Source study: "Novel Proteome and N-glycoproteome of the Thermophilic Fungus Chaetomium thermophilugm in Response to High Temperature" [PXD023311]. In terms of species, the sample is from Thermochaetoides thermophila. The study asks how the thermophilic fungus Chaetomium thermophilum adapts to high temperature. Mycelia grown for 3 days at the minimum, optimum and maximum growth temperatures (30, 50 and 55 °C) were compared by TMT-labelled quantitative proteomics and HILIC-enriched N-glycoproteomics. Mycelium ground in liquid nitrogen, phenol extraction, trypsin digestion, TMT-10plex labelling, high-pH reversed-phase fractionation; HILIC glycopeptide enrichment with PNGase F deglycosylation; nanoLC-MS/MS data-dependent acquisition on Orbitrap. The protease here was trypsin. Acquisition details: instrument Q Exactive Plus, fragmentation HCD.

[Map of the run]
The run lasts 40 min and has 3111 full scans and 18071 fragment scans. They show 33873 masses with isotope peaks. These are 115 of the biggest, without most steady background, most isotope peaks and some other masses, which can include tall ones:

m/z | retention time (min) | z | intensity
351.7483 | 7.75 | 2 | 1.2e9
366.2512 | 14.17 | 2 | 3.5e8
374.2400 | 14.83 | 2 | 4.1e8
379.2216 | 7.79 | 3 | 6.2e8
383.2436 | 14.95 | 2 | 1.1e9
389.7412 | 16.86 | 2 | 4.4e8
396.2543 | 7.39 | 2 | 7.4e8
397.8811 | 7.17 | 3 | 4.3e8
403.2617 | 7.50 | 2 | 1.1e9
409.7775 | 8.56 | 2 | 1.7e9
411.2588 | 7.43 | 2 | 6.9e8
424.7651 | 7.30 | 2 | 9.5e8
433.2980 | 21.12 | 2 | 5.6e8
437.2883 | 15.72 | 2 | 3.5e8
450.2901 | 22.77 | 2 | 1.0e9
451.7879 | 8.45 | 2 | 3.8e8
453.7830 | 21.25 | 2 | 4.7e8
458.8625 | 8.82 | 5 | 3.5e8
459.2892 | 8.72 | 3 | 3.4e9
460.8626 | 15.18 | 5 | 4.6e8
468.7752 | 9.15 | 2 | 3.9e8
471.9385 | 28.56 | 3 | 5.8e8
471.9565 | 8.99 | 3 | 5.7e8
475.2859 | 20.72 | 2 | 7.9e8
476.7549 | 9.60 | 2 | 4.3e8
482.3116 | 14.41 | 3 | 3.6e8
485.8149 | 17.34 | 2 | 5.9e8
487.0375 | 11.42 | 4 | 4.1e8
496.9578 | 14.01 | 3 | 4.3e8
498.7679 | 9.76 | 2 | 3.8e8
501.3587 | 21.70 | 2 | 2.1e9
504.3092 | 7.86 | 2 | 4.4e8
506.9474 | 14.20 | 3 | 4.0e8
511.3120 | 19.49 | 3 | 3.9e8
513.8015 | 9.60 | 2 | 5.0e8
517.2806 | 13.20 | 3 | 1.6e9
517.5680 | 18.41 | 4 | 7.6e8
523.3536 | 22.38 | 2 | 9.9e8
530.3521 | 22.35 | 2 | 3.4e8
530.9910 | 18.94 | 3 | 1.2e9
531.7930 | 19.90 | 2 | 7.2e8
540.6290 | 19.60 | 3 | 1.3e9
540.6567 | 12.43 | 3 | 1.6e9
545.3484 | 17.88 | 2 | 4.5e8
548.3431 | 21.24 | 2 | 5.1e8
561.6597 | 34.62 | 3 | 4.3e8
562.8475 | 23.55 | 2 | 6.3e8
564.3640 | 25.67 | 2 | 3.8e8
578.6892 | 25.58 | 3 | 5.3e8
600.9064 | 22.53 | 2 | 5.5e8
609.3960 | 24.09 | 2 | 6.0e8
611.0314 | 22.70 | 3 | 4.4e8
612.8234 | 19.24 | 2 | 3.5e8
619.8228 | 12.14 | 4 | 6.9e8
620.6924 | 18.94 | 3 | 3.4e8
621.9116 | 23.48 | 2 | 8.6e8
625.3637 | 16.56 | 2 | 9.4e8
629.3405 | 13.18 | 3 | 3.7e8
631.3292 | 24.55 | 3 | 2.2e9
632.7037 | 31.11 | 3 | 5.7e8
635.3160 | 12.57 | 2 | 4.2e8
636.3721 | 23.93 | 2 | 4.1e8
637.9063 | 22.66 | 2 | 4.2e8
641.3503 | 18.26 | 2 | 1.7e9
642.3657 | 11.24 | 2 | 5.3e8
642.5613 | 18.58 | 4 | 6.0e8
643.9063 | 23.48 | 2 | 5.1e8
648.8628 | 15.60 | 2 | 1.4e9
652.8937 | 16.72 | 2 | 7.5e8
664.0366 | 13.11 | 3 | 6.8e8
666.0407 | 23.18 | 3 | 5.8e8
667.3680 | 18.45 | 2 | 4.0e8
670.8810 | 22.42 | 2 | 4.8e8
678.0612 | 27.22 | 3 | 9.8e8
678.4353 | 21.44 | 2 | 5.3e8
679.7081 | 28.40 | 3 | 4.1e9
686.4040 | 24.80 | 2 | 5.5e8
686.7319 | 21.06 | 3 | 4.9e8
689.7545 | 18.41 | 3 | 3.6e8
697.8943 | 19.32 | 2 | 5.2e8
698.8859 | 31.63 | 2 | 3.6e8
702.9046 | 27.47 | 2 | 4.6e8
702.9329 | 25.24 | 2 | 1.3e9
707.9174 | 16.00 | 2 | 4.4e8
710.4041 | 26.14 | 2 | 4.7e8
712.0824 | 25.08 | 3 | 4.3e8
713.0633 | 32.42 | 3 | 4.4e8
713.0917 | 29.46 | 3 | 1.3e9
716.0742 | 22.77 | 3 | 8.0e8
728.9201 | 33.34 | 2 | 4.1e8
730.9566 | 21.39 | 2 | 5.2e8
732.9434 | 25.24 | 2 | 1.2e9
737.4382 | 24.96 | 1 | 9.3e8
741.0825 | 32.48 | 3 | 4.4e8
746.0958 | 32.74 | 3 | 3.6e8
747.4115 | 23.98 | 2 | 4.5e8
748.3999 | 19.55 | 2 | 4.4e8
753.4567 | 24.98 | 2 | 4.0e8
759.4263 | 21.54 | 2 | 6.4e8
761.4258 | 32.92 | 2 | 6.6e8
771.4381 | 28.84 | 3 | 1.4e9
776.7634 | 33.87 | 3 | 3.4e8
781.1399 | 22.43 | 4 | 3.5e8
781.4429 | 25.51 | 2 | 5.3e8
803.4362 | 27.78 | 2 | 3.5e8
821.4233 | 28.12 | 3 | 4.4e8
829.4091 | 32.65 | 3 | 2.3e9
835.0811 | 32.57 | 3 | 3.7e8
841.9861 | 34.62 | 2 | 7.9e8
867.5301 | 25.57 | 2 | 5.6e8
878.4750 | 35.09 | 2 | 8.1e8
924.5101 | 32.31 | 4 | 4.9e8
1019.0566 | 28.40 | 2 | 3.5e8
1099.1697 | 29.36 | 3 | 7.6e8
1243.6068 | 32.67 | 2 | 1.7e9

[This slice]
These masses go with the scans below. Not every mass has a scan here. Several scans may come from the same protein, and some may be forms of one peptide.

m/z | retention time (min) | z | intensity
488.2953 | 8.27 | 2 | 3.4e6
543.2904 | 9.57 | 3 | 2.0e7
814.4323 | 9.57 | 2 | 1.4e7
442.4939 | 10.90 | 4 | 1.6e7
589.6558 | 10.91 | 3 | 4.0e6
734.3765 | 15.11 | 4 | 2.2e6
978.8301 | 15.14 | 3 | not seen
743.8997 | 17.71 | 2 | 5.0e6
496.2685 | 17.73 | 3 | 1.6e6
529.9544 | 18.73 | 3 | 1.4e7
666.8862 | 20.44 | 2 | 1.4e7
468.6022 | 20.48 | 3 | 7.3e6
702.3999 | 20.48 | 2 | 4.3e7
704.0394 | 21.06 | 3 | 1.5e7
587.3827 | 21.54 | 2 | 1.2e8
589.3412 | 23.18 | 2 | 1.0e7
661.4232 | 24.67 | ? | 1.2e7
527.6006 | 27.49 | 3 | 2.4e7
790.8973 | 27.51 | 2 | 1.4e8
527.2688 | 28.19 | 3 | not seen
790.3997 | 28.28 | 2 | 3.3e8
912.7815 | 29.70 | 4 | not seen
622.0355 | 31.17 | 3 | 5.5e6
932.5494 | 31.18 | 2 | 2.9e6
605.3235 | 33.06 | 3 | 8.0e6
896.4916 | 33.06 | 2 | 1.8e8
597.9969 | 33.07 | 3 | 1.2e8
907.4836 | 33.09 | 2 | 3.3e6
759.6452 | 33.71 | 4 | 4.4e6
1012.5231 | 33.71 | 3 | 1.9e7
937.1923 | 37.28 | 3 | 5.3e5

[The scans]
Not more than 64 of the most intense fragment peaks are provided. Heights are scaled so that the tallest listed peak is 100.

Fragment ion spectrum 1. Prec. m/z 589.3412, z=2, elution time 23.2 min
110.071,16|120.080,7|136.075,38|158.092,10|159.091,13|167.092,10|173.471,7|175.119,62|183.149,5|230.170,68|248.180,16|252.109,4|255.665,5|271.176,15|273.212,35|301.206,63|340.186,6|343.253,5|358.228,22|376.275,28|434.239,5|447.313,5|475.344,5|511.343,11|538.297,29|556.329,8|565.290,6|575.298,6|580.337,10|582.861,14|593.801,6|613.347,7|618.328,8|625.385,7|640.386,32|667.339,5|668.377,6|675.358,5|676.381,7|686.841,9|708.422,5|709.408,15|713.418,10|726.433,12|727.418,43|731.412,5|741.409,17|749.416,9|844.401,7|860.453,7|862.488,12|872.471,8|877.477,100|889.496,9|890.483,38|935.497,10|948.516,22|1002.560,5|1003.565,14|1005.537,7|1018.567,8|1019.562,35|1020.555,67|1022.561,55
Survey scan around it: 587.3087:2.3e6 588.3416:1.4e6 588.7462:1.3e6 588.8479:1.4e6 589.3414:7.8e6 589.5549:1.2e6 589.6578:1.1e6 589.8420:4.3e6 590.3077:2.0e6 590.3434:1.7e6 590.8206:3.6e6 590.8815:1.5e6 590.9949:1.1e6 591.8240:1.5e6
Peak identities: y7 at 877.477 | tag ion at 230.170 | b1 at 301.206 | y1 at 175.119 | b5 at 727.418 | imm(Y) at 136.075 | b6 at 890.483 | a1 at 273.212 | b4 at 640.386 | y4 at 538.297 | b5-H2O at 709.408 | y2-NH3 at 271.176 | b7 at 1003.565 | a6 at 862.488 | b3 at 511.343 | precursor-H2O^2+ at 580.337 | y1-NH3 at 158.092 | b6-H2O at 872.471 | y7-NH3 at 860.453 | int(PLE) at 340.186 | y5 at 667.339 | y3-NH3 at 434.239
Peptide: (tmt)-APLESYLR (0.99)

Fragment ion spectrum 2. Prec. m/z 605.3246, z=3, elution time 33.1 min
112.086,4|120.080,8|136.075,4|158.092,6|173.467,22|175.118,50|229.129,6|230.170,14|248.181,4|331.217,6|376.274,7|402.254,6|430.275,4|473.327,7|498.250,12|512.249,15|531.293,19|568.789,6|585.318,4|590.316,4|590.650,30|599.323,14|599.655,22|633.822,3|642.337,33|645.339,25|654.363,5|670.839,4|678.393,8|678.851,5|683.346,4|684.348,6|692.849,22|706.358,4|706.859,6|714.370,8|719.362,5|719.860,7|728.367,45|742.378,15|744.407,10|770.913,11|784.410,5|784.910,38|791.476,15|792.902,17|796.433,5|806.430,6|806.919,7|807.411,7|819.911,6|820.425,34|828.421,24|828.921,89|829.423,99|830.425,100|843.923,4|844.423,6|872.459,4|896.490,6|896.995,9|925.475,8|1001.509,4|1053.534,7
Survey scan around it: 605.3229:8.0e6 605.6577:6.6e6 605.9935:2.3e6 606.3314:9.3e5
Peak identities: y1 at 175.118 | y11^2+ at 642.337 | b4 at 645.339 | precursor-H2O^3+ isotope at 599.655 | b3 at 531.293 | y13^2+ at 742.378 | y7 at 791.476 | precursor-H2O^3+ at 599.323 | tag ion at 230.170 | b5 at 744.407 | y8-NH3 at 925.475 | y6 at 678.393 | imm(F) at 120.080 | y9-NH3 at 1053.534 | y2-NH3 at 229.129 | y12^2+ at 706.859 | y1-NH3 at 158.092 | b2 at 402.254 | b1 at 331.217 | imm(R-NH3) at 112.086 | y10^2+ at 585.318 | y4 at 430.275 | b6 at 872.459 | y11-NH3^2+ at 633.822
Peptide: (tmt)-TAENVQELFTAIAR plus a sodium ion in place of a proton (+21.982 Da), site not determined (0.90)

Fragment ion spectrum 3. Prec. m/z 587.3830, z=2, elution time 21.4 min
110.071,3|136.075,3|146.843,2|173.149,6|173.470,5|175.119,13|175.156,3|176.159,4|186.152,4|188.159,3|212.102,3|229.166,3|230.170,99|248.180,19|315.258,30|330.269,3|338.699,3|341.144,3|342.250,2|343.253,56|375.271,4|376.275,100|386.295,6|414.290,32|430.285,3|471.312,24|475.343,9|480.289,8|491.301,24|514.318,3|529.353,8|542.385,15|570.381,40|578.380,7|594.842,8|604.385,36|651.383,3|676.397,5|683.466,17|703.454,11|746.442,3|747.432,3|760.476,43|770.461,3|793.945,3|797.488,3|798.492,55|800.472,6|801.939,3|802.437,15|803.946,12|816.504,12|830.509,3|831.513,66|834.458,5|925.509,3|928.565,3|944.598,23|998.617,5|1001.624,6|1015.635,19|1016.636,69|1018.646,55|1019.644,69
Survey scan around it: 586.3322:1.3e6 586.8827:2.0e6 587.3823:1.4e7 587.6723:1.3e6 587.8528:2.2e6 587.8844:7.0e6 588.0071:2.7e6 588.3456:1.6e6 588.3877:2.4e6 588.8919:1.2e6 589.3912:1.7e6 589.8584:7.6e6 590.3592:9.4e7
Peak identities: y1 at 376.275 | tag ion at 230.170 | y6 at 831.513 | b1 at 343.253 | b6 at 798.492 | y5 at 760.476 | b4 at 570.381 | y3 at 604.385 | b2 at 414.290 | a1 at 315.258 | y2 at 491.301 | b3 at 471.312 | b5 at 683.466 | a4 at 542.385 | y4 at 703.454 | precursor-H2O^2+ at 578.380 | a2 at 386.295
Peptide: (tmt)-LAGVIDK(tmt) (0.99)

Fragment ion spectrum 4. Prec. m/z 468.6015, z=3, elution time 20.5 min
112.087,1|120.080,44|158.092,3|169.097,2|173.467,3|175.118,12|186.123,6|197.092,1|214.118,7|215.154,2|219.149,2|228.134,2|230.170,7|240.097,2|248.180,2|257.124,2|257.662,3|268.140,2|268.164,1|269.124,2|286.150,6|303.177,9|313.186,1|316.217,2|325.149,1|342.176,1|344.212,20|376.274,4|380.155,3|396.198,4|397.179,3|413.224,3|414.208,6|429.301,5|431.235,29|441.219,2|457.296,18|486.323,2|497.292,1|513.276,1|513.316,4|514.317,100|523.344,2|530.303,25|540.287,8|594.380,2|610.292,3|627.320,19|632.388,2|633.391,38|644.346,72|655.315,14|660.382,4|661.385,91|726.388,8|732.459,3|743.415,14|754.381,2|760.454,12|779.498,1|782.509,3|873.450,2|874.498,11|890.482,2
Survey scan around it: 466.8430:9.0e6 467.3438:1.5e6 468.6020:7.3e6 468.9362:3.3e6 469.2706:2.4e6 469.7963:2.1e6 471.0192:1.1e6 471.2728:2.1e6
Peak identities: b3 at 514.317 | b4 at 661.385 | y5 at 644.346 | imm(F) at 120.080 | a4 at 633.391 | y3 at 431.235 | y4 at 530.303 | b1 at 344.212 | y5-NH3 at 627.320 | b2 at 457.296 | y6 at 743.415 | y1 at 175.118 | b5 at 760.454 | b6 at 874.498 | y2 at 303.177 | y6-NH3 at 726.388 | tag ion at 230.170 | int(VN) at 214.118 | y3-NH3 at 414.208 | y2-NH3 at 286.150 | int(VN-CO) at 186.123 | a2 at 429.301 | y3-H2O at 413.224 | y1-NH3 at 158.092 | a5 at 732.459 | a3 at 486.323 | y7 at 890.482 | a1 at 316.217 | y7-NH3 at 873.450 | int(VQ) at 228.134 | int(QQ) at 257.124 | int(NVQ) at 342.176 | int(VNV) at 313.186 | imm(R-NH3) at 112.087 | y4-NH3 at 513.276 | b3-NH3 at 497.292
Peptide: (tmt)-NLGFVNVQQR (0.99)

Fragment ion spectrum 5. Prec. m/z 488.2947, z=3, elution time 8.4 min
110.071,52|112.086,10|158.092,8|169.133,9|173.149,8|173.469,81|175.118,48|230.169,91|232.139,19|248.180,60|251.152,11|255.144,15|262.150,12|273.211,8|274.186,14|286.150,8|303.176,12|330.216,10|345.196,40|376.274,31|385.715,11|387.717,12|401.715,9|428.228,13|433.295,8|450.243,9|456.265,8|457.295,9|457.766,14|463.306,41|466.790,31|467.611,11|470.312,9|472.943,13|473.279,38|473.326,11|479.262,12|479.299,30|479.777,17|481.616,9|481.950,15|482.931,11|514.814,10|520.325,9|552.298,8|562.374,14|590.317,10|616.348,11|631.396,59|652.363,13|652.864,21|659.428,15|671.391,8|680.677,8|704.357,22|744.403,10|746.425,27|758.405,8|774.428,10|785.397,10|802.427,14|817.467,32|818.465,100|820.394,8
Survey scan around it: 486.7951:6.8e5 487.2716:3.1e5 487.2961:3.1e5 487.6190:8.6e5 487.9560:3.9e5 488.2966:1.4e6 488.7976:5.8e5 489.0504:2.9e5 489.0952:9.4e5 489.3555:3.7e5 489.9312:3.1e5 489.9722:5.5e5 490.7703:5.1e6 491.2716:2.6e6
Peak identities: nothing assigned
Peptide: unidentified

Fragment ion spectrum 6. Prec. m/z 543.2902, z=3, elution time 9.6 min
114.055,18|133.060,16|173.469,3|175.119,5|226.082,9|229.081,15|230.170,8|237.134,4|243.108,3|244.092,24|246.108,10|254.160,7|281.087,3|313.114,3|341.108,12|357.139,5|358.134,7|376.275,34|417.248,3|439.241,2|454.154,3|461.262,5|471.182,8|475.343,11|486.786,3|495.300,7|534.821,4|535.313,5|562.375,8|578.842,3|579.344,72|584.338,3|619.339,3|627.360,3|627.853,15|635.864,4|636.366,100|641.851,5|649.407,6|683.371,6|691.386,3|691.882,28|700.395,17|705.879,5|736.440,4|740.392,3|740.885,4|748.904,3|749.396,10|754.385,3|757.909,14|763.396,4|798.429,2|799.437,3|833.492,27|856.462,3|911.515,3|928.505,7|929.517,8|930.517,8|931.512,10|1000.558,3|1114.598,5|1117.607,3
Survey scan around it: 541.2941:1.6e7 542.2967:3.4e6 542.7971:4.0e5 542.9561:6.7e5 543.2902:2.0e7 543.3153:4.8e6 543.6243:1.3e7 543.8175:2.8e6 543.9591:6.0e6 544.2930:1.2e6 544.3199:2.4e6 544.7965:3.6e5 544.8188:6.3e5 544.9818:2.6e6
Peak identities: y10^2+ at 636.366 | y9^2+ at 579.344 | y1 at 376.275 | y11-NH3^2+ at 691.882 | y6 at 833.492 | int(DQ) at 244.092 | b1 at 114.055 | y11^2+ at 700.395 | b2 at 229.081 | y10-NH3^2+ at 627.853 | y12^2+ at 757.909 | y2 at 475.343 | y12-NH3^2+ at 749.396 | y3 at 562.375 | tag ion at 230.170 | b4 at 471.182 | y7^2+ at 495.300 | int(PR) at 254.160 | int(DQN) at 358.134 | y4 at 649.407 | y8-NH3^2+ at 535.313 | b3 at 357.139 | y5 at 736.440 | y8-H2O^2+ at 534.821 | y6^2+ at 417.248 | int(QN) at 243.108 | y11-H2O^2+ at 691.386 | y7-NH3^2+ at 486.786 | b4-NH3 at 454.154 | y10-H2O^2+ at 627.360 | y12-H2O^2+ at 748.904 | int(NAPR) at 439.241
Peptide: (ac)-ADQNAPRPSSSVK(tmt) (0.99)

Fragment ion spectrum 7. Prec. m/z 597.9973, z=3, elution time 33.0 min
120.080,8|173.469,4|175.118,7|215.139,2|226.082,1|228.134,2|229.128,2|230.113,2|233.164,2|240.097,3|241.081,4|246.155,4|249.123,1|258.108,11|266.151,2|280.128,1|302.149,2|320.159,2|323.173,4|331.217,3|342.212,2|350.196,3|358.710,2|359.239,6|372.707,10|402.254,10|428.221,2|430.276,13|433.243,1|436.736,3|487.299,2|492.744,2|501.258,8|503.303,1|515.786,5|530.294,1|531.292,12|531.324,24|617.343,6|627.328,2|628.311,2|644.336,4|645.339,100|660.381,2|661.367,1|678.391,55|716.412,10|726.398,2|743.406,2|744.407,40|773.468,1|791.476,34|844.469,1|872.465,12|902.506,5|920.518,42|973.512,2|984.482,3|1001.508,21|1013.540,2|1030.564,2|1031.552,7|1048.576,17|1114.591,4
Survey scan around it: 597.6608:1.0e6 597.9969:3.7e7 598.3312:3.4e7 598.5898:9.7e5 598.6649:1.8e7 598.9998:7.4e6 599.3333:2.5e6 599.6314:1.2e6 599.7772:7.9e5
Relative to scan 2, this peptide measures about 21.98 Da lighter. Recurring here: that scan's b3, b4, b5, b6, y1, y4, y6 and y7.
Peak identities: b4 at 645.339 | y6 at 678.391 | y8 at 920.518 | b5 at 744.407 | y7 at 791.476 | y5 at 531.324 | b7 at 1001.508 | y9 at 1048.576 | y4 at 430.276 | b6 at 872.465 | b3 at 531.292 | int(QE) at 258.108 | a5 at 716.412 | b2 at 402.254 | imm(F) at 120.080 | y9-NH3 at 1031.552 | y1 at 175.118 | a4 at 617.343 | y3 at 359.239 | y8-H2O at 902.506 | y9-H2O^2+ at 515.786 | y2 at 246.155 | b8 at 1114.591 | b7-NH3 at 984.482 | b1 at 331.217 | int(QE-H2O) at 240.097 | int(FTA-H2O) at 302.149 | y6-H2O at 660.381 | y2-NH3 at 229.128 | int(VQ) at 228.134 | int(QE-CO) at 230.113 | a7 at 973.512 | y9-H2O at 1030.564 | b4-NH3 at 628.311 | b5-H2O at 726.398 | b4-H2O at 627.328 | y3-NH3 at 342.212 | int(FTA) at 320.159 | a6 at 844.469 | y7-H2O at 773.468 | a3 at 503.303 | int(FT) at 249.123 | int(LFTA) at 433.243 | y6-NH3 at 661.367
Peptide: (tmt)-TAENVQELFTAIAR (0.99)

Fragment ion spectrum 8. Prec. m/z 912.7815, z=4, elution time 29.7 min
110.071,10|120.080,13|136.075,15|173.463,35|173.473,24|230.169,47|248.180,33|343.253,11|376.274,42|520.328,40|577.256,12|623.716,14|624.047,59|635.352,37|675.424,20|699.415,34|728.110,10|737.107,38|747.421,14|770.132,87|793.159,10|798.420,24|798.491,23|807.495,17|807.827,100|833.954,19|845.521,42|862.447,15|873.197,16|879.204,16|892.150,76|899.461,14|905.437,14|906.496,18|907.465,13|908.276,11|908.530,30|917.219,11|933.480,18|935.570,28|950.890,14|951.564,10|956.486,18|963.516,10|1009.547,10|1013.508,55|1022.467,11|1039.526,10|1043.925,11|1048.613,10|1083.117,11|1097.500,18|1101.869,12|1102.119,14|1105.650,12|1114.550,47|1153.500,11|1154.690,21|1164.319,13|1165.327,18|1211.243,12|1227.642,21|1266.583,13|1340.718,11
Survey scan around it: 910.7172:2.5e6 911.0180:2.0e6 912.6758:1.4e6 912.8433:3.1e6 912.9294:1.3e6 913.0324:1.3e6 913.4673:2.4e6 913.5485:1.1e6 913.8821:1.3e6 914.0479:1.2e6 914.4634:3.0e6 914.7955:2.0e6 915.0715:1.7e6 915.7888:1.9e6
Compared with scan 3, the neutral mass is about 2474.35 Da heavier. Recurring here: that scan's b1, b6 and y1.
Peak identities: b16^3+ at 807.827 | b15^3+ at 770.132 | b11^3+ at 624.047 | y8 at 1013.508 | y9 at 1114.550 | tag ion at 230.169 | b17^3+ at 845.521 | y1 at 376.274 | y3 at 520.328 | b14^3+ at 737.107 | y4 at 635.352 | b13^3+ at 699.415 | precursor-NH3^4+ at 908.530 | b11^2+ at 935.570 | y5 at 798.420 | b6 at 798.491 | y10 at 1227.642 | b15^2+ at 1154.690 | y7 at 956.486 | b18^3+ at 879.204 | imm(Y) at 136.075 | y6 at 899.461 | b21^3+ at 950.890 | b16^2+ at 1211.243 | b20^3+ at 917.219 | y11 at 1340.718 | precursor-H2O^4+ at 908.276 | b1 at 343.253 | b13^2+ at 1048.613
Peptide: (tmt)-LAGVIDK(tmt)ANK(tmt)D(cam)PELVLLTGGTYDGSK(tmt) (0.65)

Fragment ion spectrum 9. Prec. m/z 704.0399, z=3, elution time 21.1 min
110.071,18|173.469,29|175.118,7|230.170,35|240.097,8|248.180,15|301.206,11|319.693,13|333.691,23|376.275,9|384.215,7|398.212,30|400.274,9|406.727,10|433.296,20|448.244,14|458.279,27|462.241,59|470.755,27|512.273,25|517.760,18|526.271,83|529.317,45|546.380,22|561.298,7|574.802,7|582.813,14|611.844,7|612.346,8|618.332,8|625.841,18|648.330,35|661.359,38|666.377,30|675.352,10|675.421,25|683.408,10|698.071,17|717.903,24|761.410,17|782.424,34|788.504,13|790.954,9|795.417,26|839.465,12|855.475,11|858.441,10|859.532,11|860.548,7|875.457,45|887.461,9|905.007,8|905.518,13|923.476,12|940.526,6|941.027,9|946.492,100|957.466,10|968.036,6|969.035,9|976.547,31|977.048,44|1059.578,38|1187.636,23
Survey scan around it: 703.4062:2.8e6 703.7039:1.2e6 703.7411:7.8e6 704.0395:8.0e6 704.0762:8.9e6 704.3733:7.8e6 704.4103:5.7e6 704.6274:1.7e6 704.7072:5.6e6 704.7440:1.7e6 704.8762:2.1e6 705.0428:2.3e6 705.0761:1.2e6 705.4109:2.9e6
Peak identities: y9 at 946.492 | b7^2+ at 526.271 | b6^2+ at 462.241 | y8 at 875.457 | b3 at 529.317 | y10 at 1059.578 | y6 at 648.330 | tag ion at 230.170 | b5^2+ at 398.212 | b4 at 666.377 | b2 at 458.279 | b5 at 795.417 | b4^2+ at 333.691 | y11 at 1187.636 | b7-NH3^2+ at 517.760 | imm(H) at 110.071 | y7 at 761.410 | b8^2+ at 582.813 | b6 at 923.476 | b10^2+ at 675.352 | b9^2+ at 618.332 | y5 at 561.298 | y1 at 175.118
Peptide: (tmt)-LDAHEQQIANLSSEVAR (0.99)

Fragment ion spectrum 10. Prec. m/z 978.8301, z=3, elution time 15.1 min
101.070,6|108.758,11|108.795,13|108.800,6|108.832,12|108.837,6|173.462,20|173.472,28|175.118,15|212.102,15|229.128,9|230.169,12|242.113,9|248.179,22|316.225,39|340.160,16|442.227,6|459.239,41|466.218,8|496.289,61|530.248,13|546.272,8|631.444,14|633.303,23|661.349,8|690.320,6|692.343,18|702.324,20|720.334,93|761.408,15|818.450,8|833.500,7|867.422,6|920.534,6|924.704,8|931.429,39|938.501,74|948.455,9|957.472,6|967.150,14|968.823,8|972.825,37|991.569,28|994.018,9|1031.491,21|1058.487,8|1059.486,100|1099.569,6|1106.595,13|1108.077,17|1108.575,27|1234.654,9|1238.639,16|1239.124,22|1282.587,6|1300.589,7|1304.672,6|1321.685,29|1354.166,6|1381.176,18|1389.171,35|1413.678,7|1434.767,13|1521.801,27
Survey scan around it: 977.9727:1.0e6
Peak identities: b9 at 1059.486 | b6 at 720.334 | y16^2+ at 938.501 | y7^2+ at 496.289 | b3 at 459.239 | b8 at 931.429 | y3^2+ at 316.225 | precursor-H2O^3+ at 972.825 | y10 at 1321.685 | y7 at 991.569 | y12 at 1521.801 | y19^2+ isotope at 1108.575 | b5 at 633.303 | a9 at 1031.491 | b6-H2O at 702.324 | a6 at 692.343 | y19^2+ at 1108.077 | int(PNQ) at 340.160 | y12^2+ at 761.408 | y1 at 175.118 | int(PN) at 212.102 | y3 at 631.444 | y11 at 1434.767 | y8 at 1106.595 | tag ion at 230.169 | int(PGS) at 242.113 | y17-NH3^2+ at 994.018 | y9 at 1234.654 | b4 at 546.272 | y10^2+ at 661.349 | y5 at 833.500 | b13 at 1413.678 | b12 at 1300.589 | imm(Q) at 101.070 | int(PGSIS) at 442.227 | y10-NH3 at 1304.672 | y6 at 920.534 | y19-NH3^2+ at 1099.569 | b12-H2O at 1282.587
Peptide: (tmt)-GGDSSSPNQPGSISLSQDASSDVK(tmt)R (0.99)

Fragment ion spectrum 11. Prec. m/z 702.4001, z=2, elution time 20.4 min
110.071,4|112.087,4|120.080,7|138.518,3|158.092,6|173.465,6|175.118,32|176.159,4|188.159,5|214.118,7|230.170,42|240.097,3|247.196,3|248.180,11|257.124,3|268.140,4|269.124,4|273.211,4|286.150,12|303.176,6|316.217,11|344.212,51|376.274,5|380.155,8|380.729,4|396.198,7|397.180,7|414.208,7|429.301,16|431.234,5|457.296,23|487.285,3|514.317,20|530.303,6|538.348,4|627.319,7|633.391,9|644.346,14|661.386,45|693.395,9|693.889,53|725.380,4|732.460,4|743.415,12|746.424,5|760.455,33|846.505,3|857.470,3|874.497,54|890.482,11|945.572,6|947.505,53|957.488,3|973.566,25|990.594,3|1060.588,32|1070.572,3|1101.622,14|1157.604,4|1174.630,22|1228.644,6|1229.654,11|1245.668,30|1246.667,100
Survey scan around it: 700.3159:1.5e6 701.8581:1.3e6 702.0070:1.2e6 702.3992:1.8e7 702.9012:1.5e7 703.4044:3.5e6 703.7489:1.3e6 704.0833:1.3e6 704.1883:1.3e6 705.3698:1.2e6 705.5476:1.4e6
The same neutral mass as scan 4, at another charge and at about the same time. The peaks in common include that scan's b6, y1, y2, y3, y4, y5, y6 and y7.
Peak identities: b6 at 874.497 | y8 at 947.505 | precursor-NH3^2+ at 693.889 | b1 at 344.212 | b4 at 661.386 | tag ion at 230.170 | b5 at 760.455 | y9 at 1060.588 | y1 at 175.118 | b7 at 973.566 | b2 at 457.296 | b3 at 514.317 | a2 at 429.301 | y5 at 644.346 | b8 at 1101.622 | y6 at 743.415 | y2-NH3 at 286.150 | a1 at 316.217 | y7 at 890.482 | precursor-H2O^2+ at 693.395 | a4 at 633.391 | imm(F) at 120.080 | y5-NH3 at 627.319 | int(VN) at 214.118 | y3-NH3 at 414.208 | a7 at 945.572 | y1-NH3 at 158.092 | y4 at 530.303 | y2 at 303.176 | y3 at 431.234 | a5 at 732.460 | imm(R-NH3) at 112.087 | a6 at 846.505 | int(QQ) at 257.124 | b6-NH3 at 857.470
Peptide: (tmt)-NLGFVNVQQR (0.99)

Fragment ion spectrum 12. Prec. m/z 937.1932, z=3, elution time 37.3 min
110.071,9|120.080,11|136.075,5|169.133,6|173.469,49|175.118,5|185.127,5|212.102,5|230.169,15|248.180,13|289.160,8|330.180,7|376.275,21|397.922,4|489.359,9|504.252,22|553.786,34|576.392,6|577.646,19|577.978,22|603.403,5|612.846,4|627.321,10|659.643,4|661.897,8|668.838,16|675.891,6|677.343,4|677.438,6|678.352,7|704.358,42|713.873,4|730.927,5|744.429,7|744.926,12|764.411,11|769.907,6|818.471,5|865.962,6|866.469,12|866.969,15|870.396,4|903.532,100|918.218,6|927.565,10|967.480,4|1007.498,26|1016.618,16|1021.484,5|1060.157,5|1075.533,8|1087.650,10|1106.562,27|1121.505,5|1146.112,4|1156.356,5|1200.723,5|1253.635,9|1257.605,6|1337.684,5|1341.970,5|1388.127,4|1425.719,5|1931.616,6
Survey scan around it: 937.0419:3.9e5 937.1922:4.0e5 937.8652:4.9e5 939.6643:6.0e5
Peak identities: y6 at 903.532 | b8 at 1106.562 | b7 at 1007.498 | y1 at 376.275 | y7 at 1016.618 | tag ion at 230.169 | imm(F) at 120.080 | b5 at 764.411 | y8 at 1087.650 | y2 at 489.359 | b9 at 1253.635 | y3 at 576.392 | y4 at 677.438 | imm(Y) at 136.075 | b11 at 1425.719
Peptide: (tmt)-TGYNVNEVFTAIALAIPETSLK(tmt) (0.99)

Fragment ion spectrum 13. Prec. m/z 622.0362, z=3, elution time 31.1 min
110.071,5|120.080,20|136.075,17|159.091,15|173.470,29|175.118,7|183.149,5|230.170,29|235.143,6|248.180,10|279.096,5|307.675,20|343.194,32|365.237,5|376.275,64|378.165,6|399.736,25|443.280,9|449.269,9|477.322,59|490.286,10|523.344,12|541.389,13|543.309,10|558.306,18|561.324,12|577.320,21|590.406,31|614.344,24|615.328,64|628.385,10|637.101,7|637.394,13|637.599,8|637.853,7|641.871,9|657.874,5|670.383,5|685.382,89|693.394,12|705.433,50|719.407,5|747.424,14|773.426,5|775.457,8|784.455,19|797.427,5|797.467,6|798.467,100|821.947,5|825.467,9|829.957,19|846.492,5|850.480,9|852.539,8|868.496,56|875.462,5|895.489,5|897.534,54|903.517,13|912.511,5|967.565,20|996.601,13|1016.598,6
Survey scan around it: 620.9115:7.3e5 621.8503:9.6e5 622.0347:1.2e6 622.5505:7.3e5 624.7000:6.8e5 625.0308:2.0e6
Peak identities: b6 at 798.467 | b5 at 685.382 | y1 at 376.275 | y2 at 477.322 | y5 at 868.496 | b7 at 897.534 | y4 at 705.433 | y3 at 590.406 | tag ion at 230.170 | b4 at 614.344 | y6 at 967.565 | imm(Y) at 136.075 | b8 at 996.601 | b3 at 543.309 | y5-H2O at 850.480 | int(VYD) at 378.165 | int(YD) at 279.096
Peptide: (tmt)-NAQAALVVYDLTK(tmt) (0.99)

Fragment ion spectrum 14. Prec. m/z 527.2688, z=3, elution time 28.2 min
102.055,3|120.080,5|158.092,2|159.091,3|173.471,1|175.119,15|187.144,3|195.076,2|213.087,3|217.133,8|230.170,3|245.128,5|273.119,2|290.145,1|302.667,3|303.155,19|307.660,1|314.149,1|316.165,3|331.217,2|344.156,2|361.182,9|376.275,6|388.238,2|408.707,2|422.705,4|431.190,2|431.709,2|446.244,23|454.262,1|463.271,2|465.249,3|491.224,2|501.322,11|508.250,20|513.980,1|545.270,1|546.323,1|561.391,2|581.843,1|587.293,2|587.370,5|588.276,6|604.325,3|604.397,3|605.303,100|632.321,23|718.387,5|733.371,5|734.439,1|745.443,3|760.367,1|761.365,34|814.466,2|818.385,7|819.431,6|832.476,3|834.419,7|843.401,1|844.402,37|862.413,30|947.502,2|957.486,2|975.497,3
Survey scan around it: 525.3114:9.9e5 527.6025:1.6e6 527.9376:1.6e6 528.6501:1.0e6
Peak identities: y5 at 605.303 | b5-H2O at 844.402 | b4 at 761.365 | b5 at 862.413 | b3 at 632.321 | b2 at 446.244 | y4 at 508.250 | y5^2+ at 303.155 | y1 at 175.119 | y3 at 361.182 | int(PF-CO) at 217.133 | a5 at 834.419 | y7 at 819.431 | y5-NH3 at 588.276 | y6 at 718.387 | int(PF) at 245.128 | a4 at 733.371 | imm(F) at 120.080 | a3 at 604.325 | b6 at 975.497 | imm(W) at 159.091 | int(PFA) at 316.165 | imm(E) at 102.055 | tag ion at 230.170 | int(PFAD) at 431.190 | a6 at 947.502 | y3-NH3 at 344.156 | y2-NH3 at 273.119 | b6-H2O at 957.486 | b1 at 331.217 | y5-H2O at 587.293 | y1-NH3 at 158.092 | y4-NH3 at 491.224 | y2 at 290.145
Peptide: (tmt)-TDWETLPFADR (0.99)

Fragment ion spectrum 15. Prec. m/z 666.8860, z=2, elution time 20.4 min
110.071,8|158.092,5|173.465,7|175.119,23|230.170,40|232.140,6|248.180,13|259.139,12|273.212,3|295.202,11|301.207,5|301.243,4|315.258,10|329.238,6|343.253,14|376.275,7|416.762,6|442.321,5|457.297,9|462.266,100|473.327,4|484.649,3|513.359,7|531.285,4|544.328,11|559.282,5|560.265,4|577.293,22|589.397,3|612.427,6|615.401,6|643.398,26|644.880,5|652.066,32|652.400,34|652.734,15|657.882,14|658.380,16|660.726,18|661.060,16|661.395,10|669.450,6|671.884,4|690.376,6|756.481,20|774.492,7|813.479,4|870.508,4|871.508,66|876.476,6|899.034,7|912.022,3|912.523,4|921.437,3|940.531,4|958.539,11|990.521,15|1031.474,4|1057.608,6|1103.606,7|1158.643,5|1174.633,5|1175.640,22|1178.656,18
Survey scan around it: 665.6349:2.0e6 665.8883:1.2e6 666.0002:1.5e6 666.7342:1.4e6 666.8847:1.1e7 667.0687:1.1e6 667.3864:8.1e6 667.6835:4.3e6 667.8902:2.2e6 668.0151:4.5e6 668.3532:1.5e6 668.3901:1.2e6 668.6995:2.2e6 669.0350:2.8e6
Peak identities: y4 at 462.266 | b6 at 871.508 | tag ion at 230.170 | b4 at 643.398 | y1 at 175.119 | y5 at 577.293 | b5 at 756.481 | precursor-NH3^2+ at 658.380 | y9 at 990.521 | precursor-H2O^2+ at 657.882 | b1 at 343.253 | y2-NH3 at 259.139 | b7 at 958.539 | b3 at 544.328 | a1 at 315.258 | b2 at 457.297 | a4 at 615.401 | y8 at 876.476 | y6 at 690.376 | b8 at 1057.608 | y5-H2O at 559.282 | y1-NH3 at 158.092 | b7-H2O at 940.531 | y5-NH3 at 560.265
Peptide: (tmt)-LNSVLN(deam)SVTR (0.99)

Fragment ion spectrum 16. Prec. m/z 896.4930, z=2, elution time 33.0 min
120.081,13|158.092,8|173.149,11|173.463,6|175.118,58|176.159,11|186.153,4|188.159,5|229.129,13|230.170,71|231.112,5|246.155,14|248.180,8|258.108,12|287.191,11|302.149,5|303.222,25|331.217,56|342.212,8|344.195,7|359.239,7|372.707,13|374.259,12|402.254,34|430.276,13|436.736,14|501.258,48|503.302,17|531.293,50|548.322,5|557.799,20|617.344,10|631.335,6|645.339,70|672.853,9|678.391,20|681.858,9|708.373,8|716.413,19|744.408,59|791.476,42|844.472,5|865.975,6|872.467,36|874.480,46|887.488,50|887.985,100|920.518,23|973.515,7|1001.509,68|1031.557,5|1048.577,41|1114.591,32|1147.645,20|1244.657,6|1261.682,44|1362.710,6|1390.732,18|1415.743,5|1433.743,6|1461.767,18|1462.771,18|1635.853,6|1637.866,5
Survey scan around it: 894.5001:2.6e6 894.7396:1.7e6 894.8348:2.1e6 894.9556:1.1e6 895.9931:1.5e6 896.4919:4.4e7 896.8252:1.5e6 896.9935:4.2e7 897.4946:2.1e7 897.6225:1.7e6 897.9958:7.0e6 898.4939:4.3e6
Same neutral mass as scan 7, in a different charge state and at about the same time. Recurring here: that scan's y1, y2, y3, y4, y6, y7, y8 and y9.
Peak identities: precursor-NH3^2+ at 887.985 | tag ion at 230.170 | b4 at 645.339 | b7 at 1001.509 | b5 at 744.408 | y1 at 175.118 | b1 at 331.217 | b3 at 531.293 | precursor-H2O^2+ at 887.488 | y7 at 791.476 | y9 at 1048.577 | b6 at 872.467 | b2 at 402.254 | b8 at 1114.591 | a1 at 303.222 | y8 at 920.518 | y6 at 678.391 | y10 at 1147.645 | a5 at 716.413 | y12 at 1390.732 | y13 isotope at 1462.771 | y13 at 1461.767 | a3 at 503.302 | y2 at 246.155 | y2-NH3 at 229.129 | y4 at 430.276 | imm(F) at 120.081 | a2 at 374.259 | int(QE) at 258.108 | a4 at 617.344 | y1-NH3 at 158.092 | y3-NH3 at 342.212 | y3 at 359.239 | a7 at 973.515 | b10 at 1362.710 | b11 at 1433.743 | a6 at 844.472 | y9-NH3 at 1031.557 | b11-H2O at 1415.743
Peptide: (tmt)-TAENVQELFTAIAR (0.99)

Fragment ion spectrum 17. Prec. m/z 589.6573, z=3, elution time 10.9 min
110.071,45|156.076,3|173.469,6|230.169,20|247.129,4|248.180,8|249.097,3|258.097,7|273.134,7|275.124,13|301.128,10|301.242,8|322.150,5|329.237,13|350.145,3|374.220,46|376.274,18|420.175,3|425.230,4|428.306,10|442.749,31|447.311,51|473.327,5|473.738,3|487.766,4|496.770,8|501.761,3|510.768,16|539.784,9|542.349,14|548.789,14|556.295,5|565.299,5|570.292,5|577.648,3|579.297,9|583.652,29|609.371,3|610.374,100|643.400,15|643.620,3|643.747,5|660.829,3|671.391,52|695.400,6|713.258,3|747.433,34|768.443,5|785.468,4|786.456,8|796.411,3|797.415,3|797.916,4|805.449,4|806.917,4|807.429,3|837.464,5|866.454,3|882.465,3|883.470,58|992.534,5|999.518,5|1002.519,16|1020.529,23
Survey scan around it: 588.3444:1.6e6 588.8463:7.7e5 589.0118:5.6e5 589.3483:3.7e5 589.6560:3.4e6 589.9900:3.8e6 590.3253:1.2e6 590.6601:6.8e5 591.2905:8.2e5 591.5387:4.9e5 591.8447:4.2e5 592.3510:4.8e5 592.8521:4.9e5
Peak identities: y3 at 610.374 | b6 at 883.470 | b4 at 671.391 | y2 at 447.311 | y4^2+ at 374.220 | imm(H) at 110.071 | y4 at 747.433 | y5^2+ at 442.749 | precursor-H2O^3+ at 583.652 | b7 at 1020.529 | tag ion at 230.169 | y1 at 376.274 | b7-H2O at 1002.519 | b7^2+ at 510.768 | a4 at 643.400 | b3 at 542.349 | y7^2+ at 548.789 | int(HH) at 275.124 | b1 at 329.237 | int(HY) at 301.128 | b2 at 428.306 | b8^2+ at 579.297 | a1 at 301.242 | int(HY-CO) at 273.134 | b8-H2O^2+ at 570.292 | a7 at 992.534 | b5 at 768.443 | y6 at 999.518 | int(HH-CO) at 247.129 | int(PN(deam)H) at 350.145 | b9^2+ at 660.829 | b7-H2O^2+ at 501.761
Peptide: (tmt)-VVNEPN(deam)HHYAK(tmt) (0.99)

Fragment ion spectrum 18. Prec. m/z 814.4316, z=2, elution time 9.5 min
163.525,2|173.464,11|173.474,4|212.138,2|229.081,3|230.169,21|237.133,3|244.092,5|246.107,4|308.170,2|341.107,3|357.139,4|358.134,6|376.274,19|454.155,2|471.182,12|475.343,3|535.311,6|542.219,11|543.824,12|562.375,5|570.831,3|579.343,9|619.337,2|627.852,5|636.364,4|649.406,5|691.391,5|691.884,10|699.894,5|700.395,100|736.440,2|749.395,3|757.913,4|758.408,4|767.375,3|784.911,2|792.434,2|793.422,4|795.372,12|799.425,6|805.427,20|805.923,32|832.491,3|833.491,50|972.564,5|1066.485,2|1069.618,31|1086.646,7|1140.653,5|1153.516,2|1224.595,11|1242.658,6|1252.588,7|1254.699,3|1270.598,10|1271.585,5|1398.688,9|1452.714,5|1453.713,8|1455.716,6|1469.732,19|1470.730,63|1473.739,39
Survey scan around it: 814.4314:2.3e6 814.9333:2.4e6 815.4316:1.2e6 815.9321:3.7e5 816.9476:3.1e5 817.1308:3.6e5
The same neutral mass as scan 6, in a different charge state and at about the same time. The peaks in common include scan 6's y3, y4, y5, y6, y9^2+, y10^2+, y11^2+ and y12^2+.
Peak identities: y11^2+ at 700.395 | y6 at 833.491 | precursor-NH3^2+ at 805.923 | y8-NH3 at 1069.618 | tag ion at 230.169 | precursor-H2O^2+ at 805.427 | y1 at 376.274 | y8^2+ at 543.824 | b4 at 471.182 | b7 at 795.372 | b5 at 542.219 | a12 at 1224.595 | y11-NH3^2+ at 691.884 | y9^2+ at 579.343 | b12 at 1252.588 | y8 at 1086.646 | int(DQN) at 358.134 | y8-NH3^2+ at 535.311 | y11-H2O^2+ at 691.391 | int(DQ) at 244.092 | y9-NH3 at 1140.653 | y10-NH3^2+ at 627.852 | y3 at 562.375 | y7-NH3 at 972.564 | y4 at 649.406 | y10^2+ at 636.364 | b3 at 357.139 | y12^2+ isotope at 758.408 | y12^2+ at 757.913 | y12-NH3^2+ at 749.395 | b2 at 229.081 | a7 at 767.375 | y9-NH3^2+ at 570.831 | y2 at 475.343 | y10-NH3 at 1254.699 | b11 at 1153.516 | b10 at 1066.485 | b4-NH3 at 454.155 | y5 at 736.440
Peptide: (ac)-ADQNAPRPSSSVK(tmt) (0.99)

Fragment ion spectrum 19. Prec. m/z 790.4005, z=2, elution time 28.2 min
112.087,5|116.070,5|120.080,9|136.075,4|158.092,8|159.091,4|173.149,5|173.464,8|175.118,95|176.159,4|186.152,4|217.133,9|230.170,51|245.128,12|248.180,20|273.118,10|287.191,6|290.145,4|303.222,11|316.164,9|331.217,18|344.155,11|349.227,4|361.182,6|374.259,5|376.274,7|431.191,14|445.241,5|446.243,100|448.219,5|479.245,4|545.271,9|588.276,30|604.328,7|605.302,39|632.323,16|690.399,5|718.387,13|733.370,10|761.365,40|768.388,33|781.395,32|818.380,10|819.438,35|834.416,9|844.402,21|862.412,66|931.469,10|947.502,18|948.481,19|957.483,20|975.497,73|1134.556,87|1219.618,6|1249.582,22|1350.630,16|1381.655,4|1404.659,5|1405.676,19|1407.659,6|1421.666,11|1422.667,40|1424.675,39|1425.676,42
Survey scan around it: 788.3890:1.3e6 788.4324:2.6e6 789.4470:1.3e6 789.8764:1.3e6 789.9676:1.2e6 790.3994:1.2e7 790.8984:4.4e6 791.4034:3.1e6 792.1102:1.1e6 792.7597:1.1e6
Same neutral mass as scan 14, at another charge and at about the same time. Shared peaks include scan 14's b5, b6, y1, y2, y3, y5, y6 and y7.
Peak identities: b2 at 446.243 | y1 at 175.118 | y9 at 1134.556 | b6 at 975.497 | b5 at 862.412 | tag ion at 230.170 | b4 at 761.365 | y5 at 605.302 | y7 at 819.438 | precursor-H2O^2+ at 781.395 | y5-NH3 at 588.276 | y10 at 1249.582 | b5-H2O at 844.402 | b6-H2O at 957.483 | y8 at 948.481 | b10 at 1405.676 | a6 at 947.502 | b1 at 331.217 | b3 at 632.323 | int(PFAD) at 431.191 | y6 at 718.387 | int(PF) at 245.128 | a1 at 303.222 | y3-NH3 at 344.155 | a4 at 733.370 | y2-NH3 at 273.118 | int(PFA) at 316.164 | int(PF-CO) at 217.133 | a5 at 834.416 | imm(F) at 120.080 | y1-NH3 at 158.092 | a3 at 604.328 | b8 at 1219.618 | y3 at 361.182 | imm(R-NH3) at 112.087 | y2 at 290.145 | imm(W) at 159.091
Peptide: (tmt)-TDWETLPFADR (0.99)

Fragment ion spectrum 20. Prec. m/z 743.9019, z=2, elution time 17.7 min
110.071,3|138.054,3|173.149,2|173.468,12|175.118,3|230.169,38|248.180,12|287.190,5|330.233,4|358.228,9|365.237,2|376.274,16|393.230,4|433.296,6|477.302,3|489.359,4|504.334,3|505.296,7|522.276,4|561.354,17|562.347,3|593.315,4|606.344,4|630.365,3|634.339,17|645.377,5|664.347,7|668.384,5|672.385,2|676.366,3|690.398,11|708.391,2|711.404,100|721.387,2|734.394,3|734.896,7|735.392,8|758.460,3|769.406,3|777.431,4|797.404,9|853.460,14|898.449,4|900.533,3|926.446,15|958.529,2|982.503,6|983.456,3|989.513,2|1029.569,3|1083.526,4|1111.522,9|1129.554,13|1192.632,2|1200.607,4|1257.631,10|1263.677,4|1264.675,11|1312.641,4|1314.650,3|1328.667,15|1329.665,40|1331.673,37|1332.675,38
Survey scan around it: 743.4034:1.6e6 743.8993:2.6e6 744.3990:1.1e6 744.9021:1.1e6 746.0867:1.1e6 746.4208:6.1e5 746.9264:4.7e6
Peak identities: tag ion at 230.169 | y3 at 561.354 | b4 at 634.339 | y1 at 376.274 | b6 at 926.446 | y5 at 853.460 | y4 at 690.398 | b2 at 358.228 | b8 at 1111.522 | b5 at 797.404 | precursor-NH3^2+ at 735.392 | b3 at 505.296 | precursor-H2O^2+ at 734.896 | y6 at 982.503 | b1 at 287.190 | y8 at 1200.607 | a4 at 606.344 | a2 at 330.233 | a6 at 898.449 | a8 at 1083.526 | b7 at 983.456 | a5 at 769.406 | a3 at 477.302 | y2 at 504.334 | y4-H2O at 672.385
Peptide: (tmt)-GAFEYQ(deam)GQK(tmt) (0.99)

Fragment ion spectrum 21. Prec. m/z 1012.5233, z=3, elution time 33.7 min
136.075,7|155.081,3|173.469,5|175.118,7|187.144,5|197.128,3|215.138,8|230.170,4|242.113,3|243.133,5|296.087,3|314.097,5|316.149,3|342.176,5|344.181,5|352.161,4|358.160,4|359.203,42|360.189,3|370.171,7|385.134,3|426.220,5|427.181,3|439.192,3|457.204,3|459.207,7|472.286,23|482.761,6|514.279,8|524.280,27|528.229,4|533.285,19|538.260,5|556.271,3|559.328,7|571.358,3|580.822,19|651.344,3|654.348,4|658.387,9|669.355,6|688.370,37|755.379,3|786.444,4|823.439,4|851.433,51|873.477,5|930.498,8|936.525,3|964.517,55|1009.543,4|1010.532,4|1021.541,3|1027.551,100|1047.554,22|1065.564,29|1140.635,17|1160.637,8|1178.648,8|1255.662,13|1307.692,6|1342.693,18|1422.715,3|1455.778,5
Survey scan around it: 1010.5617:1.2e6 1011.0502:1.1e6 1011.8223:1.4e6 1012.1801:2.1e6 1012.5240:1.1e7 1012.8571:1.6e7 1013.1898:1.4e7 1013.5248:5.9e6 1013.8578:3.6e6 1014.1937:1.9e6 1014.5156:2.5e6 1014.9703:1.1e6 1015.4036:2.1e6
Peak identities: y10 at 1027.551 | b6 at 964.517 | b5 at 851.433 | y3 at 359.203 | b4 at 688.370 | b7 at 1065.564 | y4 at 472.286 | b7-H2O at 1047.554 | y13 at 1342.693 | y11 at 1140.635 | y12 at 1255.662 | y6 at 658.387 | b8 at 1178.648 | y9 at 930.498 | y10^2+ at 514.279 | int(TL) at 215.138 | b8-H2O at 1160.637 | b3 at 559.328 | y1 at 175.118 | int(TLED) at 459.207 | int(PGSQ) at 370.171 | imm(Y) at 136.075 | b9 at 1307.692 | y3-NH3 at 342.176 | y14 at 1455.778 | y8 at 873.477 | int(TLE) at 344.181 | int(TL-CO) at 187.144 | int(LE) at 243.133 | int(LED) at 358.160 | y7 at 786.444 | tag ion at 230.170 | a5 at 823.439 | y10-H2O at 1009.543 | y10-NH3 at 1010.532 | a6 at 936.525 | int(TL-H2O) at 197.128 | int(LSD) at 316.149 | b10 at 1422.715 | int(PGS) at 242.113 | y5 at 571.358 | int(PG) at 155.081 | int(PGSQS) at 457.204 | int(PGSQSV) at 556.271
Peptide: (tmt)-DTLEYITLEDSALSDLPGSQSVLPSR (0.99)

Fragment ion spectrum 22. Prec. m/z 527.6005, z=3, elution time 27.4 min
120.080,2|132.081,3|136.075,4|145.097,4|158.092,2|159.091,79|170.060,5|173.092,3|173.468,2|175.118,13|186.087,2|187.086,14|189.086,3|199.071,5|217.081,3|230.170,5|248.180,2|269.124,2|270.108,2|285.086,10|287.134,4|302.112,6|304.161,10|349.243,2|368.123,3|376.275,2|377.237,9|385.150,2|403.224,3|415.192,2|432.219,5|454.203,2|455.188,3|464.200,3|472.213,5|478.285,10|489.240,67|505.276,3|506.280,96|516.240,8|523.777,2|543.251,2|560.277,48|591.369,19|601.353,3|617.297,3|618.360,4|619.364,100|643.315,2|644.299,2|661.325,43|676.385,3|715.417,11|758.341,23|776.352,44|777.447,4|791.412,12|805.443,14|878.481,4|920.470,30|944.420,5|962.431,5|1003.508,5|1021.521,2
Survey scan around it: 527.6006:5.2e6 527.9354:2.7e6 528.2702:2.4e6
Peak identities: b3 at 619.364 | b2 at 506.280 | imm(W) at 159.091 | y4 at 489.240 | y5 at 560.277 | y7 at 776.352 | y6 at 661.325 | b5 at 920.470 | y7-H2O at 758.341 | a3 at 591.369 | b4 at 805.443 | y1 at 175.118 | y2 at 304.161 | a2 at 478.285 | b1 at 377.237 | int(WD) at 302.112 | y8-H2O at 944.420 | tag ion at 230.170 | y8 at 962.431 | b6-H2O at 1003.508 | y3 at 432.219 | int(DT-H2O) at 199.071 | y4-NH3 at 472.213 | int(TA-CO) at 145.097 | y2-NH3 at 287.134 | a4 at 777.447 | int(DT-CO) at 189.086 | b3-H2O at 601.353 | int(TA) at 173.092 | int(DT) at 217.081 | int(GQ) at 186.087 | y5-NH3 at 543.251 | y6-H2O at 643.315 | y1-NH3 at 158.092 | a1 at 349.243 | y3-NH3 at 415.192 | y6-NH3 at 644.299 | b6 at 1021.521 | imm(F) at 120.080
Peptide: (tmt)-FEIWDTAGQER (0.99)

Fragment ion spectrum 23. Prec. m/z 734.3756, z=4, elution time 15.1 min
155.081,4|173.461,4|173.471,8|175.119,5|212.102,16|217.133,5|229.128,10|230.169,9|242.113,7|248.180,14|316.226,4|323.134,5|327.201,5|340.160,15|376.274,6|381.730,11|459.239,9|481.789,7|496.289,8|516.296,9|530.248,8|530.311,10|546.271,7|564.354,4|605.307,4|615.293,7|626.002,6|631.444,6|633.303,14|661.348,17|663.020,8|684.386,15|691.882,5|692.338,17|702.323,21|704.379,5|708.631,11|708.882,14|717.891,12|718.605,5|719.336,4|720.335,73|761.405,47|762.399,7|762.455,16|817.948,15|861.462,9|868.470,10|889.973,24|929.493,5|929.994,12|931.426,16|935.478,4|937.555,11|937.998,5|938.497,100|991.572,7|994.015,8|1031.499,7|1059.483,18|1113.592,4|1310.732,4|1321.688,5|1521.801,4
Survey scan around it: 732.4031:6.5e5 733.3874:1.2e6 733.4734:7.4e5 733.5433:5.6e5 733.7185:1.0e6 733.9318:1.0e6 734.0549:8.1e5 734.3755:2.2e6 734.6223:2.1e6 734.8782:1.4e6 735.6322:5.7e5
Same neutral mass as scan 10, at another charge and at about the same time. Recurring here: that scan's y3^2+, y7, y7^2+, y10, y10^2+, y12, y12^2+ and y16^2+.
Peak identities: y16^2+ at 938.497 | b6 at 720.335 | y12^2+ at 761.405 | y15^2+ at 889.973 | b6-H2O at 702.323 | b9 at 1059.483 | y10^2+ at 661.348 | a6 at 692.338 | int(PN) at 212.102 | b8 at 931.426 | y13^2+ at 817.948 | int(PNQ) at 340.160 | b5 at 633.303 | y11-H2O^2+ at 708.882 | y16-NH3^2+ at 929.994 | y11^2+ at 717.891 | b3 at 459.239 | y14^2+ at 861.462 | tag ion at 230.169 | y7^2+ at 496.289 | y17-NH3^2+ at 994.015 | b4 at 546.271 | b5-H2O at 615.293 | y7 at 991.572 | a9 at 1031.499 | int(PGS) at 242.113 | y3 at 631.444 | y16^3+ at 626.002 | y1 at 175.119 | y16-H2O^2+ at 929.493 | y10 at 1321.688 | y3^2+ at 316.226 | int(PG) at 155.081 | a5 at 605.307 | y12 at 1521.801
Peptide: (tmt)-GGDSSSPNQPGSISLSQDASSDVK(tmt)R (0.99)

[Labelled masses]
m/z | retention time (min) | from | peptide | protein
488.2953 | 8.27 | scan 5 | unassigned | -
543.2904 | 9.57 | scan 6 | (ac)-ADQNAPRPSSSVK(tmt) | Vacuolar protein sorting-associated protein 21-like protein (G0SHN0)
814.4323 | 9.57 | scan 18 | (ac)-ADQNAPRPSSSVK(tmt) | Vacuolar protein sorting-associated protein 21-like protein (G0SHN0)
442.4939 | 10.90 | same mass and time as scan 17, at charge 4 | (tmt)-VVNEPN(deam)HHYAK(tmt) | L-glutamate gamma-semialdehyde dehydrogenase (G0SEX2)
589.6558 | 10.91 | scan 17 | (tmt)-VVNEPN(deam)HHYAK(tmt) | L-glutamate gamma-semialdehyde dehydrogenase (G0SEX2)
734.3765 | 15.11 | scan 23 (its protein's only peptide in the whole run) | (tmt)-GGDSSSPNQPGSISLSQDASSDVK(tmt)R | Putative transcription factor (G0SDI4) (rests on one peptide)
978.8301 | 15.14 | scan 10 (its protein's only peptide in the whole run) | (tmt)-GGDSSSPNQPGSISLSQDASSDVK(tmt)R | Putative transcription factor (G0SDI4) (rests on one peptide)
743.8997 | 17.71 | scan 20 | (tmt)-GAFEYQ(deam)GQK(tmt) | L-glutamate gamma-semialdehyde dehydrogenase (G0SEX2)
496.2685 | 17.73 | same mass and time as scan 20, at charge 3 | (tmt)-GAFEYQ(deam)GQK(tmt) | L-glutamate gamma-semialdehyde dehydrogenase (G0SEX2)
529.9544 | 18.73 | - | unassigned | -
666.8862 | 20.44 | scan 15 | (tmt)-LNSVLN(deam)SVTR | Mitochondrial import inner membrane translocase subunit tim23 (G0S5E1)
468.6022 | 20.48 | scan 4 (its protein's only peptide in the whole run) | (tmt)-NLGFVNVQQR | Methyltransferase domain-containing protein (G0S3S1) (rests on one peptide)
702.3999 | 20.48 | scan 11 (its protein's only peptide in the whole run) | (tmt)-NLGFVNVQQR | Methyltransferase domain-containing protein (G0S3S1) (rests on one peptide)
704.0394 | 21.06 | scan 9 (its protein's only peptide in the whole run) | (tmt)-LDAHEQQIANLSSEVAR | C2H2-type domain-containing protein (G0S0A4) (rests on one peptide)
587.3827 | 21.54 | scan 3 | (tmt)-LAGVIDK(tmt) | L-glutamate gamma-semialdehyde dehydrogenase (G0SEX2)
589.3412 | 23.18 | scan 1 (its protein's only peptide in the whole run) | (tmt)-APLESYLR | SANT SWI3, ADA2, N-coR and TFIIIB'' DNA-binding domain-containing protein (G0S124) (rests on one peptide)
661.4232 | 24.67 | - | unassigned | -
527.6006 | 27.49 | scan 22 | (tmt)-FEIWDTAGQER | Vacuolar protein sorting-associated protein 21-like protein (G0SHN0)
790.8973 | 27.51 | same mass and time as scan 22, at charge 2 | (tmt)-FEIWDTAGQER | Vacuolar protein sorting-associated protein 21-like protein (G0SHN0)
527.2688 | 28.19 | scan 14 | (tmt)-TDWETLPFADR | L-glutamate gamma-semialdehyde dehydrogenase (G0SEX2)
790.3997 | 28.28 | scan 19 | (tmt)-TDWETLPFADR | L-glutamate gamma-semialdehyde dehydrogenase (G0SEX2)
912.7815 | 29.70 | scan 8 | (tmt)-LAGVIDK(tmt)ANK(tmt)D(cam)PELVLLTGGTYDGSK(tmt) (uncertain) | L-glutamate gamma-semialdehyde dehydrogenase (G0SEX2), if the peptide is right
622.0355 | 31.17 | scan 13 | (tmt)-NAQAALVVYDLTK(tmt) | Vacuolar protein sorting-associated protein 21-like protein (G0SHN0)
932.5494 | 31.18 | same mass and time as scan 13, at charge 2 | (tmt)-NAQAALVVYDLTK(tmt) | Vacuolar protein sorting-associated protein 21-like protein (G0SHN0)
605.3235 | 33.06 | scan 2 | (tmt)-TAENVQELFTAIAR, carrying a sodium ion in place of a proton (+21.982 Da) at an undetermined site | a variant or close relative of Vacuolar protein sorting-associated protein 21-like protein (G0SHN0)
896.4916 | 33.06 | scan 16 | (tmt)-TAENVQELFTAIAR | a variant or close relative of Vacuolar protein sorting-associated protein 21-like protein (G0SHN0)
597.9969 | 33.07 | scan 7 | (tmt)-TAENVQELFTAIAR | a variant or close relative of Vacuolar protein sorting-associated protein 21-like protein (G0SHN0)
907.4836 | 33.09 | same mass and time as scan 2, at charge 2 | (tmt)-TAENVQELFTAIAR and a sodium ion in place of a proton (+21.982 Da), position not fixed by the fragments | a variant or close relative of Vacuolar protein sorting-associated protein 21-like protein (G0SHN0)
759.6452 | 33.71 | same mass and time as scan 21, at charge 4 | (tmt)-DTLEYITLEDSALSDLPGSQSVLPSR | Mitochondrial import inner membrane translocase subunit tim23 (G0S5E1)
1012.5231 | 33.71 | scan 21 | (tmt)-DTLEYITLEDSALSDLPGSQSVLPSR | Mitochondrial import inner membrane translocase subunit tim23 (G0S5E1)
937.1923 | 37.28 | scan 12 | (tmt)-TGYNVNEVFTAIALAIPETSLK(tmt) | Vacuolar protein sorting-associated protein 21-like protein (G0SHN0)

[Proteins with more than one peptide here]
- Scans 2, 6, 7, 12, 13, 16, 18 and 22: 5 peptides of Vacuolar protein sorting-associated protein 21-like protein (CTHT_0070620, G0SHN0, Chaetomium thermophilum) or of its close relatives.
- Scans 3, 14, 17, 19 and 20: 4 peptides of L-glutamate gamma-semialdehyde dehydrogenase (CTHT_0060010, G0SEX2, Chaetomium thermophilum). These scans cover residues 13-23, 97-107, 325-333 and 385-391 of its 1051 residues. Scan 8 may belong here too.
- Scans 15 and 21: 2 peptides of Mitochondrial import inner membrane translocase subunit tim23 (CTHT_0024480, G0S5E1, Chaetomium thermophilum). These scans cover residues 74-99 and 141-150 of its 239 residues.